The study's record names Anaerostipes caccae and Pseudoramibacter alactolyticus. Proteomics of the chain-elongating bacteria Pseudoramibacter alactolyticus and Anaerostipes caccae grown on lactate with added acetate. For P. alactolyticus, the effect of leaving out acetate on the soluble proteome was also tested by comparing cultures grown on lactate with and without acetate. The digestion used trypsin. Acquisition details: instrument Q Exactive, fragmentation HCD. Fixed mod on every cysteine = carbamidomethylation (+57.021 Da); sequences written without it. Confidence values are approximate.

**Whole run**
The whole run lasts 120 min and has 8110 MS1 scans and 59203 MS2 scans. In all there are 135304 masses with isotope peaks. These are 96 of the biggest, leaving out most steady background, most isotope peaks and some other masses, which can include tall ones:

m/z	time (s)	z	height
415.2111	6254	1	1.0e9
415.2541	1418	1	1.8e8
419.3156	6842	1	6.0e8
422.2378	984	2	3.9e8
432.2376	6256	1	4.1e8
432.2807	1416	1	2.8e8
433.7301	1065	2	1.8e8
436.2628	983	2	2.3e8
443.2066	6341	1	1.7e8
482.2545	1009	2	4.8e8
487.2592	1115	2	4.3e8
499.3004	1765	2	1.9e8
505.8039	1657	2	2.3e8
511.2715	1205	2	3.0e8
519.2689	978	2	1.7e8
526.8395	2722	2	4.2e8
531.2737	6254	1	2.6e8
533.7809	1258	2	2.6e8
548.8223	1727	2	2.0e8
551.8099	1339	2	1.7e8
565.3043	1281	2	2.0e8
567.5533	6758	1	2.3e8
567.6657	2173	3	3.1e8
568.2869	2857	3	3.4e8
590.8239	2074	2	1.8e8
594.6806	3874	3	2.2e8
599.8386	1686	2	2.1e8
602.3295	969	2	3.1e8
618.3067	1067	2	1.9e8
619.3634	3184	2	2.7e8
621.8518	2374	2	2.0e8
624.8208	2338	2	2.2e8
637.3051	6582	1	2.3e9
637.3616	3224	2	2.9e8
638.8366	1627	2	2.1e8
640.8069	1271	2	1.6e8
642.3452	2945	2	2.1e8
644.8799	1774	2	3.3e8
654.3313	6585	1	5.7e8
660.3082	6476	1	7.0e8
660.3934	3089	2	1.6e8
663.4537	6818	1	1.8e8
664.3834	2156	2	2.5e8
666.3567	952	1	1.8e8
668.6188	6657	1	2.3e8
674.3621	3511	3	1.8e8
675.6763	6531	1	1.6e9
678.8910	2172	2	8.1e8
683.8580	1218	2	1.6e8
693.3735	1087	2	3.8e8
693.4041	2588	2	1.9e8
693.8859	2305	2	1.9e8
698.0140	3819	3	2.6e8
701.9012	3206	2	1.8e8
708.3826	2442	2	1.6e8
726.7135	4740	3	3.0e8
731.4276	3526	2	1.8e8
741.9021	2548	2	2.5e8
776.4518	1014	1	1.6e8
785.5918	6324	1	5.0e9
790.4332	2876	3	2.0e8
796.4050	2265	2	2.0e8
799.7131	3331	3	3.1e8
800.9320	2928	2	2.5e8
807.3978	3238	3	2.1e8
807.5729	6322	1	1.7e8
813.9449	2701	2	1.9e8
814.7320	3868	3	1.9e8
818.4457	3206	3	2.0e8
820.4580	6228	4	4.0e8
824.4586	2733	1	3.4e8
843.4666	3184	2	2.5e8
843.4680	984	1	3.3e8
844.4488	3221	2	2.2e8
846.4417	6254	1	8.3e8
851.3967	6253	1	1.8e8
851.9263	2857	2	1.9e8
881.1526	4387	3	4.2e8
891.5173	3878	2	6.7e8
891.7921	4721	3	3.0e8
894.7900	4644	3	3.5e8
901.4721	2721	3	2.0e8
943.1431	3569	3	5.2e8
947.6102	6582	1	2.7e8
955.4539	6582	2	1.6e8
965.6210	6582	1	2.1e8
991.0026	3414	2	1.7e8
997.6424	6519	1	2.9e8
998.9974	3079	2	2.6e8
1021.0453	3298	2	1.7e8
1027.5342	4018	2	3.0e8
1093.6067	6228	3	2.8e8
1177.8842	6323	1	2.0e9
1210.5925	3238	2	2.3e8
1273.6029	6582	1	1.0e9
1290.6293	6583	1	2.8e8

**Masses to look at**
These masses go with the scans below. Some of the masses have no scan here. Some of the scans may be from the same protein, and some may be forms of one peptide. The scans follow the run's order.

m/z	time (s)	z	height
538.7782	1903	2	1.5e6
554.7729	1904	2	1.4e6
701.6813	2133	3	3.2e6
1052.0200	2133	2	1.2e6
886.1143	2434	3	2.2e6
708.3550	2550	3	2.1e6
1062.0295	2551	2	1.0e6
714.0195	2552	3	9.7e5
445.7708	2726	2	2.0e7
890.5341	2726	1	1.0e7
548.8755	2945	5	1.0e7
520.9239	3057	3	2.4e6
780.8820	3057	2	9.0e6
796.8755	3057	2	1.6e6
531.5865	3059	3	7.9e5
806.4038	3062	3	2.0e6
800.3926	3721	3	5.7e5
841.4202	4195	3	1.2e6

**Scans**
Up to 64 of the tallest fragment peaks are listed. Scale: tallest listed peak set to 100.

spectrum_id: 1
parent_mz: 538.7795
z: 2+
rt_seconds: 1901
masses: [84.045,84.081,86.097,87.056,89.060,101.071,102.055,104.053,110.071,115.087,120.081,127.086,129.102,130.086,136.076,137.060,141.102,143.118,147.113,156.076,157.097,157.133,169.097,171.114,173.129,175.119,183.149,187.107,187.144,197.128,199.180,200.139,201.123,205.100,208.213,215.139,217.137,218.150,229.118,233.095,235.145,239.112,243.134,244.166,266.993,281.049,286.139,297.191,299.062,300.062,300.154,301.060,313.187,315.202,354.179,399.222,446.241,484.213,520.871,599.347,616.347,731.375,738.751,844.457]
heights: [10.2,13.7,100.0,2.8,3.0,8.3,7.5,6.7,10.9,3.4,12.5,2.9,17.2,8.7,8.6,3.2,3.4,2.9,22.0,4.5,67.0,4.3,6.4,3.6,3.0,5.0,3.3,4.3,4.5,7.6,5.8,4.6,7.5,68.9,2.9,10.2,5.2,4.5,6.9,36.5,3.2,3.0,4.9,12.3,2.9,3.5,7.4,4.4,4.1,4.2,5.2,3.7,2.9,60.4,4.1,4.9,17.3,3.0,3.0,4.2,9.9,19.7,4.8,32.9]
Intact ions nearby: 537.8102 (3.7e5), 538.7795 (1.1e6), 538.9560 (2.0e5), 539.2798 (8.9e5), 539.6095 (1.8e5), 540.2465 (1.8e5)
Leading candidate: TMLDAVMPAK 0.99
Interpreted peaks: 86.097 Imm-L/I; 205.100 a2; 315.202 y3; 233.095 b2; 844.457 y8; 147.113 y1; 731.375 y7; 446.241 y4; 129.102 y1-H2O; 84.081 Imm-K-NH3; 616.347 y6; 130.086 y1-NH3; 201.123 y2-NH3; 286.139 internal-DAV; 229.118 internal-LD; 104.053 Imm-M; 169.097 internal-PA; 300.154 internal-LDA; 399.222 internal-LDAV; 200.139 y2-H2O; 218.150 y2; 297.191 y3-H2O; 171.114 internal-AV; 141.102 internal-PA-CO; 143.118 internal-AV-CO

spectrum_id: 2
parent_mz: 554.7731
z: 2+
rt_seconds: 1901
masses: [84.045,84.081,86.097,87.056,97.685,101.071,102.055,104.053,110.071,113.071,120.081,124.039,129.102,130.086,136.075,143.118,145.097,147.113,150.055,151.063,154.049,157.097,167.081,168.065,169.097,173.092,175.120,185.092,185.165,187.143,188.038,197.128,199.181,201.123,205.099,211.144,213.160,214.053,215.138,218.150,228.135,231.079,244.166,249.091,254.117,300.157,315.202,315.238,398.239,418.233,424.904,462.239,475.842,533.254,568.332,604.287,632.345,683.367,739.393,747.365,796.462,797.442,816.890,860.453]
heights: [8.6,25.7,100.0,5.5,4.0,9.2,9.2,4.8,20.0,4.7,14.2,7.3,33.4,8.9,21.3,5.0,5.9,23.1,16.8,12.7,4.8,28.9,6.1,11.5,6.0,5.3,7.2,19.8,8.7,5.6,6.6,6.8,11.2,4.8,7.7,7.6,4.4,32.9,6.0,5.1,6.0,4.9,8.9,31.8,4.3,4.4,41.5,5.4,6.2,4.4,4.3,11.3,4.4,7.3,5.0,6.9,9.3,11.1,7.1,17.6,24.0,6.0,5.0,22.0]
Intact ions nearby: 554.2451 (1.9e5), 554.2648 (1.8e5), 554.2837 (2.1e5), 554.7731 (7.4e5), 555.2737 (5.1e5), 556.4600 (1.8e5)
Compared with scan 1, the neutral mass is about 31.99 Da heavier. Shared peaks include scan 1's y1, y2 and y3.
Leading candidate: TM(ox)LDAVM(ox)PAK 0.99
Interpreted peaks: 86.097 Imm-L/I; 315.202 y3; 129.102 y1-H2O; 249.091 b2; 84.081 Imm-K-NH3; 147.113 y1; 860.453 y8; 185.092 b2-CH4SO; 747.365 y7; 462.239 y4; 683.367 y7-CH4SO; 632.345 y6; 130.086 y1-NH3; 398.239 y4-CH4SO; 218.150 y2; 231.079 b2-H2O; 104.053 Imm-M; 201.123 y2-NH3; 300.157 internal-LDA

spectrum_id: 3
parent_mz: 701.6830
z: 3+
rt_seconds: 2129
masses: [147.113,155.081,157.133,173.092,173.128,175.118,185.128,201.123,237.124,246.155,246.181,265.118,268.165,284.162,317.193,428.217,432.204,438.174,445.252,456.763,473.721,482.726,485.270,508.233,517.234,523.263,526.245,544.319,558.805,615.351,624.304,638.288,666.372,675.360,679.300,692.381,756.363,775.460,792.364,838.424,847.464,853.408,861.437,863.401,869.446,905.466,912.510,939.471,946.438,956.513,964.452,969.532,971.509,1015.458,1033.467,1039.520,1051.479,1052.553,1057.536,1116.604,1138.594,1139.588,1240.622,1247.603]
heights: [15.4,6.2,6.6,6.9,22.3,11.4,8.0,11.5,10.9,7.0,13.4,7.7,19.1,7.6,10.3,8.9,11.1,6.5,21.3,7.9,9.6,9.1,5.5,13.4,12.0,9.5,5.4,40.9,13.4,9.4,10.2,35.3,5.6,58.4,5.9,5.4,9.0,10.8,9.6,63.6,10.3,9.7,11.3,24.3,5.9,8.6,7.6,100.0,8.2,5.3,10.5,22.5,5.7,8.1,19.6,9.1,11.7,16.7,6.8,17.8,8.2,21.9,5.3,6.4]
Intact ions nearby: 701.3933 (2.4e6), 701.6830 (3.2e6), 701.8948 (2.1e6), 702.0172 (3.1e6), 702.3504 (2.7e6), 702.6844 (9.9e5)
Leading candidate: SIGHQDPGATSITYMVQAAR 0.99
Interpreted peaks: 939.471 y8; 838.424 y7; 675.360 y6; 544.319 y5; 638.288 b6; 863.401 b9; 173.128 a2; 1139.588 y10; 445.252 y4; 1033.467 b11-H2O; 1052.553 y9; 517.234 b11-H2O 2+; 1051.479 b11; 201.123 b2; 175.118 y1; 432.204 b9 2+; 237.124 internal-TY-CO; 964.452 b10; 317.193 y3; 624.304 b13-H2O 2+; 792.364 b8; 473.721 b10-H2O 2+; 523.263 b5; 482.726 b10 2+; 946.438 b10-H2O; 265.118 internal-TY; 246.155 y2; 173.092 internal-AT; 438.174 internal-GHQD; 1247.603 b13-H2O; 155.081 internal-PG; 526.245 b11 2+

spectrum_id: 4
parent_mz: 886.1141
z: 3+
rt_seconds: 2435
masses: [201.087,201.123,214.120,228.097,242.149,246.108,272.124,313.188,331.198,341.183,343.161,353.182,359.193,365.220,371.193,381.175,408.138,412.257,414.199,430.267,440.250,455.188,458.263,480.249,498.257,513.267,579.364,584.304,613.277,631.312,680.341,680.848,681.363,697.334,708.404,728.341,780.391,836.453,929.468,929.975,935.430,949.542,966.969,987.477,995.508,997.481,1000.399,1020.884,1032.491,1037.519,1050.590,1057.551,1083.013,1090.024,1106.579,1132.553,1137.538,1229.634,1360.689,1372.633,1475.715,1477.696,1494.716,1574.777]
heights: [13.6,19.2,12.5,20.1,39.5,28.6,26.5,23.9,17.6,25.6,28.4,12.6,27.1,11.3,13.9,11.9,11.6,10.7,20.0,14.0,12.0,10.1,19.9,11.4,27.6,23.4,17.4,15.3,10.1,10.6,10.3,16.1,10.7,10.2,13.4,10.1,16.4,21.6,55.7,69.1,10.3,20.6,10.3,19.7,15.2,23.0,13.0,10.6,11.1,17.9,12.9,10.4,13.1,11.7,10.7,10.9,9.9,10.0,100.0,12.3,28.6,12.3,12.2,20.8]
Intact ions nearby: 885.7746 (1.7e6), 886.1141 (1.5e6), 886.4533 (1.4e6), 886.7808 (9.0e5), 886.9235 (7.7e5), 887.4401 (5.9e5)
Leading candidate: AVAAEAAVDPSVVDPDAVDRENVFAK at M+1 0.90
Interpreted peaks: 1360.689 y12; 929.975 y17 2+ iso1; 929.468 y17 2+; 242.149 b3; 1475.715 y13; 343.161 internal-ENV; 498.257 internal-PSVVD; 272.124 internal-AAE; 313.188 b4; 513.267 b6; 1574.777 y14; 201.123 y2-NH3; 780.391 b9-H2O; 680.848 y12 2+; 584.304 b7; 371.193 internal-VAAE; 365.220 y3

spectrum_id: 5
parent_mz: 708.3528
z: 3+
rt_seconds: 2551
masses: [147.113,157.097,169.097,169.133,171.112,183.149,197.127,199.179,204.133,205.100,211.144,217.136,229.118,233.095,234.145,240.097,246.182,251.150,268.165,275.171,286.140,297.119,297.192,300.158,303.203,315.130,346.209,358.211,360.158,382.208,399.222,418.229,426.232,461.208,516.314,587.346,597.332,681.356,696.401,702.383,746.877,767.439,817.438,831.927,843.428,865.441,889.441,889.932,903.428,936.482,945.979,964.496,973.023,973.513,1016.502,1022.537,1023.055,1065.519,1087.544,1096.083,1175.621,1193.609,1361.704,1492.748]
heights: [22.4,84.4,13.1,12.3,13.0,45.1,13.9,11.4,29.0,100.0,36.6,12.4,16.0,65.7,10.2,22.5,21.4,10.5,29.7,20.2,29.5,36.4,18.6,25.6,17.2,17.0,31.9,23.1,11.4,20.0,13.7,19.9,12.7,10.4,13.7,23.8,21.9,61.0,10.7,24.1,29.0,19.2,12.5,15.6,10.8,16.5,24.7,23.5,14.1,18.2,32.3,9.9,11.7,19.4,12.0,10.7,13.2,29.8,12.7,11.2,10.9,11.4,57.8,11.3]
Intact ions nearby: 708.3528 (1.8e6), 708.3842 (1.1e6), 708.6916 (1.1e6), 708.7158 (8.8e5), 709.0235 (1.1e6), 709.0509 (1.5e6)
Against scan 1, this peptide measures about 1046.49 Da heavier. The peaks in common include scan 1's b2 and y1. Shifted by that mass: scan 1's y3 to 1361.704 (y14 here), y4 to 1492.748 (y15 here).
Leading candidate: TMLDAVMPAKEAYDAGIAAGK 0.99
Interpreted peaks: 205.100 a2; 233.095 b2; 681.356 y14 2+; 1361.704 y14; 945.979 y19 2+; 346.209 y4; 1065.519 y11; 286.140 internal-DAV; 746.877 y15 2+; 204.133 y2; 300.158 internal-LDA; 702.383 y8; 587.346 y7; 147.113 y1; 275.171 y3; 297.192 internal-PAK; 936.482 y10; 865.441 y9; 229.118 internal-LD; 831.927 y17 2+; 399.222 internal-LDAV; 516.314 y6; 169.097 internal-PA; 171.112 internal-AV; 426.232 internal-PAKE; 1193.609 y12; 360.158 internal-MLD; 1492.748 y15; 461.208 b4

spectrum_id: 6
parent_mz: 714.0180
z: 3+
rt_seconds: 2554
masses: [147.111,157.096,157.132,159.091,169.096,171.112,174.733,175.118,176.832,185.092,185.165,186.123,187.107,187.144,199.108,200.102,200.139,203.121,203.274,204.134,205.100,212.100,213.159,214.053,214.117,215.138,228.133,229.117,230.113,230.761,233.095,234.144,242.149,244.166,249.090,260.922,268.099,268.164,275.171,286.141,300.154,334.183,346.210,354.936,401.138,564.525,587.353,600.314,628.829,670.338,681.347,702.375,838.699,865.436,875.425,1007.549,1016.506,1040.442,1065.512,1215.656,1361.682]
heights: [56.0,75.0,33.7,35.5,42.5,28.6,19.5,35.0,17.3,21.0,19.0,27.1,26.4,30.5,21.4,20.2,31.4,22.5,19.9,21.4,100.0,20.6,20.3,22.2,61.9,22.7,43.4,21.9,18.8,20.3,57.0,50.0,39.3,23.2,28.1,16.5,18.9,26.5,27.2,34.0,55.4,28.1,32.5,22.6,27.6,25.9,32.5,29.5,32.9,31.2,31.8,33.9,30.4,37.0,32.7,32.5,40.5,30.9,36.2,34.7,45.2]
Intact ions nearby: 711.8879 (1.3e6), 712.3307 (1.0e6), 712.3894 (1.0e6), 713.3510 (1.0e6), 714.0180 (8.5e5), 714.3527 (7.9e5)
Leading candidate: TMLDAVM(ox)PAKEAYDAGIAAGK at M+1 0.85; else TM(ox)LDAVMPAKEAYDAGIAAGK at M+1 0.15
The fragments leave the site open.
Interpreted peaks (top candidate): 205.100 a2; 233.095 b2; 147.111 y1; 300.154 internal-LDA; 1361.682 y14; 242.149 internal-AGI; 865.436 y9; 1065.512 y11; 286.141 internal-DAV; 702.375 y8; 346.210 y4; 587.353 y7; 681.347 y14 2+; 275.171 y3; 186.123 y2-H2O; 187.107 y2-NH3; 204.134 y2; 200.102 internal-AAG

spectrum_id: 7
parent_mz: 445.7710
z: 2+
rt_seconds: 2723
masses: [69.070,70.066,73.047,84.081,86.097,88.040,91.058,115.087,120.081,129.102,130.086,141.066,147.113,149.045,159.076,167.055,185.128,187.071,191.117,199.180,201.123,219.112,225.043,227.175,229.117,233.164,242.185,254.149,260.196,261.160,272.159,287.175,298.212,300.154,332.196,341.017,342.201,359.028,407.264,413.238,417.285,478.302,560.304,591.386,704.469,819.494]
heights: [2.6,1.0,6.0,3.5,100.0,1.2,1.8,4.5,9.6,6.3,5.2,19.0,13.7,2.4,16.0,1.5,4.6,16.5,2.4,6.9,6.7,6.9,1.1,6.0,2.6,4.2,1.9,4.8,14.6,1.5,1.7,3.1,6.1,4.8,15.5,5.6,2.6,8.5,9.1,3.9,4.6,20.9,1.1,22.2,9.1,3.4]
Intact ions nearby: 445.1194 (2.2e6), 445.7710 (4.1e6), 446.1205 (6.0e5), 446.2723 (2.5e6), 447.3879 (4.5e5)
Leading candidate: ADILAFIK 0.99
Interpreted peaks: 86.097 Imm-L/I; 591.386 y5; 478.302 y4; 187.071 b2; 159.076 a2; 332.196 internal-LAF; 260.196 y2; 147.113 y1; 120.081 Imm-F; 407.264 y3; 704.469 y6; 199.180 internal-IL-CO; 219.112 internal-AF; 201.123 internal-DI-CO; 129.102 y1-H2O; 298.212 internal-ILA; 227.175 internal-IL; 130.086 y1-NH3; 300.154 b3; 185.128 internal-LA; 233.164 internal-FI-CO; 413.238 b4; 84.081 Imm-K-NH3; 819.494 y7; 342.201 internal-DIL; 229.117 internal-DI; 191.117 internal-AF-CO; 242.185 y2-H2O; 272.159 a3; 261.160 internal-FI; 88.040 Imm-D

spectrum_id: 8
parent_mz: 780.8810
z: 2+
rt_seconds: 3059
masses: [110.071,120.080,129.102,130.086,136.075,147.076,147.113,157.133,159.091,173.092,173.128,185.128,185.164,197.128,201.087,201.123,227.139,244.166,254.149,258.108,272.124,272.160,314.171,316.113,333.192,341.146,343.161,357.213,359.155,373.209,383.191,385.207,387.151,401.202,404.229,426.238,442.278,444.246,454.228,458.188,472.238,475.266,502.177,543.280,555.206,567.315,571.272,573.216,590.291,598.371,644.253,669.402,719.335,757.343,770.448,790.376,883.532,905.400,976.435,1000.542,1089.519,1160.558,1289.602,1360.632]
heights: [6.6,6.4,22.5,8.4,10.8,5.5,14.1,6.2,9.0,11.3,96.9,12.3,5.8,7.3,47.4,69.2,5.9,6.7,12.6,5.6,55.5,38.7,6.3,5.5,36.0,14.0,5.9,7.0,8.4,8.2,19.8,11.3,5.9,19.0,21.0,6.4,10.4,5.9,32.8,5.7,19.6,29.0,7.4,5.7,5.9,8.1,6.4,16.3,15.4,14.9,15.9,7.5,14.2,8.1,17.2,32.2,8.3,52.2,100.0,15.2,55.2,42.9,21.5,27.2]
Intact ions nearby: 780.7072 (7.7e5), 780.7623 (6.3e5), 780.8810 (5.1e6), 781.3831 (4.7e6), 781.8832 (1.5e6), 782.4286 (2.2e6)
Leading candidate: SIAEALADAEDAAWK 0.99
Interpreted peaks: 976.435 y9; 173.128 a2; 201.123 b2; 272.124 internal-AEA; 1089.519 y10; 905.400 y8; 201.087 internal-AE; 1160.558 y11; 272.160 b3; 333.192 y2; 454.228 b5-H2O; 790.376 y7; 475.266 y4; 1360.632 y13; 129.102 y1-H2O; 1289.602 y12; 404.229 y3; 383.191 b4-H2O; 472.238 b5; 401.202 b4; 590.291 y5; 719.335 y6; 147.113 y1; 254.149 b3-H2O; 185.128 internal-IA; 173.092 internal-AE-CO; 385.207 internal-IAEA; 159.091 Imm-W; 130.086 y1-NH3; 373.209 a4; 567.315 b6-H2O; 244.166 a3; 314.171 internal-IAE; 157.133 internal-IA-CO; 444.246 a5; 387.151 internal-ADAE; 258.108 internal-ADA; 316.113 internal-DAE

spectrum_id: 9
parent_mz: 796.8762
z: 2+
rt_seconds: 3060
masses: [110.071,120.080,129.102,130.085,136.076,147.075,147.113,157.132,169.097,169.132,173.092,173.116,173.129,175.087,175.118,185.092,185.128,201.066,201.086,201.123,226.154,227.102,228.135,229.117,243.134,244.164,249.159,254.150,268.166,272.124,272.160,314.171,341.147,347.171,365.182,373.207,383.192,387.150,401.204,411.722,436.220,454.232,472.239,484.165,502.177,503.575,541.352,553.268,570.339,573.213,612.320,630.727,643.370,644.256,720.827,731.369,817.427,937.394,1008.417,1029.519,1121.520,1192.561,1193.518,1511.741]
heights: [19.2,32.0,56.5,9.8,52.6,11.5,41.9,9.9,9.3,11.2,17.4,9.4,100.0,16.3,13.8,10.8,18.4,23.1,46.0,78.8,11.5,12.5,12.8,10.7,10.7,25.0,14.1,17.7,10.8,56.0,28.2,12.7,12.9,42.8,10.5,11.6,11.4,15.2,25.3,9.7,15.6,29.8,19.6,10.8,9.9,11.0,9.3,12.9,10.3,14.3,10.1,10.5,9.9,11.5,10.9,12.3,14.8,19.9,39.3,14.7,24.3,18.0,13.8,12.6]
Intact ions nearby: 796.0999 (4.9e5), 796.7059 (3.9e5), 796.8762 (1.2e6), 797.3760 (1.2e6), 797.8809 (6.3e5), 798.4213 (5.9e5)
Compared with scan 8, this peptide measures about 31.99 Da heavier. The peaks in common include that scan's b2, b3, b4, b5 and y1. Shifted by that mass: scan 8's y2 to 365.182, y3 to 436.220, y8 to 937.394, y9 to 1008.417, y10 to 1121.520.
Leading candidate: SIAEALADAEDAAW(diox)K 0.90
Interpreted peaks: 173.129 a2; 201.123 b2; 129.102 y1-H2O; 272.124 internal-AEA; 347.171 y2-H2O; 147.113 y1; 1008.417 y9; 454.232 b5-H2O; 272.160 b3; 401.204 b4; 244.164 a3; 1121.520 y10; 937.394 y8; 472.239 b5; 1192.561 y11; 254.150 b3-H2O; 436.220 y3; 387.150 internal-ADAE; 314.171 internal-IAE; 373.207 a4; 383.192 b4-H2O; 365.182 y2; 130.085 y1-NH3

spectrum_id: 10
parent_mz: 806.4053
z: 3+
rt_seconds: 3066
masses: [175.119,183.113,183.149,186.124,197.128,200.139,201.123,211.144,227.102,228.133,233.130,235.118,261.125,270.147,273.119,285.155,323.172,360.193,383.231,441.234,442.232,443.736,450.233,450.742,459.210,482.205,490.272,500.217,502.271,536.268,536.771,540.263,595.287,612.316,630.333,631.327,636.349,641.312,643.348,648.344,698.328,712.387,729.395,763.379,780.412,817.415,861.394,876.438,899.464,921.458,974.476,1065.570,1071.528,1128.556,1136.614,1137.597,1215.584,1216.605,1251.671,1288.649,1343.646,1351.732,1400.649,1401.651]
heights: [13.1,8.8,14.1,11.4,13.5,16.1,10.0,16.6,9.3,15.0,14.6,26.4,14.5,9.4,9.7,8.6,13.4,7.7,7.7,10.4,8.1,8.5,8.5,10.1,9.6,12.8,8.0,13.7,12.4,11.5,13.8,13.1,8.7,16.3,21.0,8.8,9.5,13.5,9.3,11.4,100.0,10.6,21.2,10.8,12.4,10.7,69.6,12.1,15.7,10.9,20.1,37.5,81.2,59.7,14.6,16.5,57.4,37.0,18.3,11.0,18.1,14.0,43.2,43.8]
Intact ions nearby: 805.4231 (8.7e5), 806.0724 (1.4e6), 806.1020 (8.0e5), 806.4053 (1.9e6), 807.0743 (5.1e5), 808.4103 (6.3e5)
Leading candidate: QVGMTLVSTVGGASGPLYGTAYMR at M+1 0.99
Interpreted peaks: 698.328 y6; 1071.528 y9; 861.394 y7; 1128.556 y10; 1215.584 y11; 1401.651 y14 iso1; 1400.649 y14; 235.118 y3 2+; 729.395 b7; 630.333 b6; 974.476 y8; 1343.646 y13; 211.144 internal-PL; 612.316 b6-H2O; 200.139 a2; 899.464 b9-H2O; 228.133 b2; 183.149 internal-PL-CO; 536.771 y9 2+ iso1; 500.217 b5-NH3; 641.312 y5; 540.263 y4; 175.119 y1; 536.268 y9 2+; 1288.649 b14; 201.123 internal-TV; 273.119 internal-GGAS; 183.113 internal-TV-H2O; 285.155 b3

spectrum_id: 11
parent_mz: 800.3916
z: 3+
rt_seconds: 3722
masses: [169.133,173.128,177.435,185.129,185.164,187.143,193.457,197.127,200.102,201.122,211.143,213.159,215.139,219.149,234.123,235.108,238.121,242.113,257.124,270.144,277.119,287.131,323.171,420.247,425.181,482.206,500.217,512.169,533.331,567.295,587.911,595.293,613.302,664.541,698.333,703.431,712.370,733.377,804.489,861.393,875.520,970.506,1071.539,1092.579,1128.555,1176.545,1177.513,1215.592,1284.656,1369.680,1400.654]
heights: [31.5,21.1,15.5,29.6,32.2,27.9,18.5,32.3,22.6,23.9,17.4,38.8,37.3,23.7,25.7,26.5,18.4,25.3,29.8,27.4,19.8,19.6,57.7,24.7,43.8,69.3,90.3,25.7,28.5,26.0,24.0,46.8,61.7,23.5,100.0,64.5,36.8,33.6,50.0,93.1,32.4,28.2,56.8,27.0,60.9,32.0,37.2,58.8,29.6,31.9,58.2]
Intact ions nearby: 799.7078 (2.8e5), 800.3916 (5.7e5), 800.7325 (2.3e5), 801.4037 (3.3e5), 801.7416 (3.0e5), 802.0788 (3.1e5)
Leading candidate: (pyro)-QVGMTLVSTVGGASGPLYGTAYMR 0.90
Interpreted peaks: 698.333 y6; 861.393 y7; 500.217 b5; 482.206 b5-H2O; 613.302 b6; 1128.555 y10; 1215.592 y11; 1400.654 y14; 1071.539 y9; 595.293 b6-H2O; 712.370 b7; 242.113 internal-SGP

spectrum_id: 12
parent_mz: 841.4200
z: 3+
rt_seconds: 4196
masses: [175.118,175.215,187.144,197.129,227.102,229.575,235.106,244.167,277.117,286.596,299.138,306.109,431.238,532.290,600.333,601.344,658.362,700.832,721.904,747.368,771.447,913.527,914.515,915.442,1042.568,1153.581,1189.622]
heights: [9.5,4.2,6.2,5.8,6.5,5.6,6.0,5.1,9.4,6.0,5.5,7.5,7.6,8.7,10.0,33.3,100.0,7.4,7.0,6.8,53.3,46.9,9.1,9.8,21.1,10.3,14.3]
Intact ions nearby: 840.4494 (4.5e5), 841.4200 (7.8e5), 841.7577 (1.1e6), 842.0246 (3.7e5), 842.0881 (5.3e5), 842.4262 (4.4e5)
Leading candidate: GKETLAAEDISAM(ox)FEAAIGGIQQR 0.90
Interpreted peaks: 658.362 y6; 771.447 y7; 913.527 y9; 601.344 y5; 1042.568 y10; 1189.622 y11; 600.333 b6; 915.442 b9; 175.118 y1; 277.117 internal-FE; 431.238 y3; 306.109 internal-SAM(ox)

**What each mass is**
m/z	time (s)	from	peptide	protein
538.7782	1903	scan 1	TMLDAVMPAK	dhaL
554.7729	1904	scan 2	TM(ox)LDAVM(ox)PAK	dhaL
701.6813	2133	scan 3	SIGHQDPGATSITYMVQAAR	dhaL
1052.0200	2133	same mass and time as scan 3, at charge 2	SIGHQDPGATSITYMVQAAR	dhaL
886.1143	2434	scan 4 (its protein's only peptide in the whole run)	AVAAEAAVDPSVVDPDAVDRENVFAK at M+1	Transporter, CPA2 family (E6MHB6) (rests on one peptide)
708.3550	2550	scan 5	TMLDAVMPAKEAYDAGIAAGK	dhaL
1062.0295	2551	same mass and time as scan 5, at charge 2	TMLDAVMPAKEAYDAGIAAGK	dhaL
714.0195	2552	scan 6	TMLDAVM(ox)PAKEAYDAGIAAGK at M+1 (site uncertain)	dhaL
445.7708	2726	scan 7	ADILAFIK	dhaL
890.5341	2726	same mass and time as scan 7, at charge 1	ADILAFIK	dhaL
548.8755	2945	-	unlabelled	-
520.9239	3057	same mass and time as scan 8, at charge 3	SIAEALADAEDAAWK	dhaL
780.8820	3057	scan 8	SIAEALADAEDAAWK	dhaL
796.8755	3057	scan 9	SIAEALADAEDAAW(diox)K	dhaL
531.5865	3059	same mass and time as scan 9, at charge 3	SIAEALADAEDAAW(diox)K	dhaL
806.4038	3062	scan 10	QVGMTLVSTVGGASGPLYGTAYMR at M+1	dhaL
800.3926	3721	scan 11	(pyro)-QVGMTLVSTVGGASGPLYGTAYMR	dhaL
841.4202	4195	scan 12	GKETLAAEDISAM(ox)FEAAIGGIQQR	dhaL

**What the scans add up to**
- Scans 1, 2, 3, 5, 6, 7, 8, 9, 10, 11 and 12: 7 peptides of phosphoenolpyruvate--glycerone phosphotransferase (dhaL, E6MJW9). These scans cover residues 17-24, 78-101, 108-131, 140-175 and 197-216 of its 222 residues.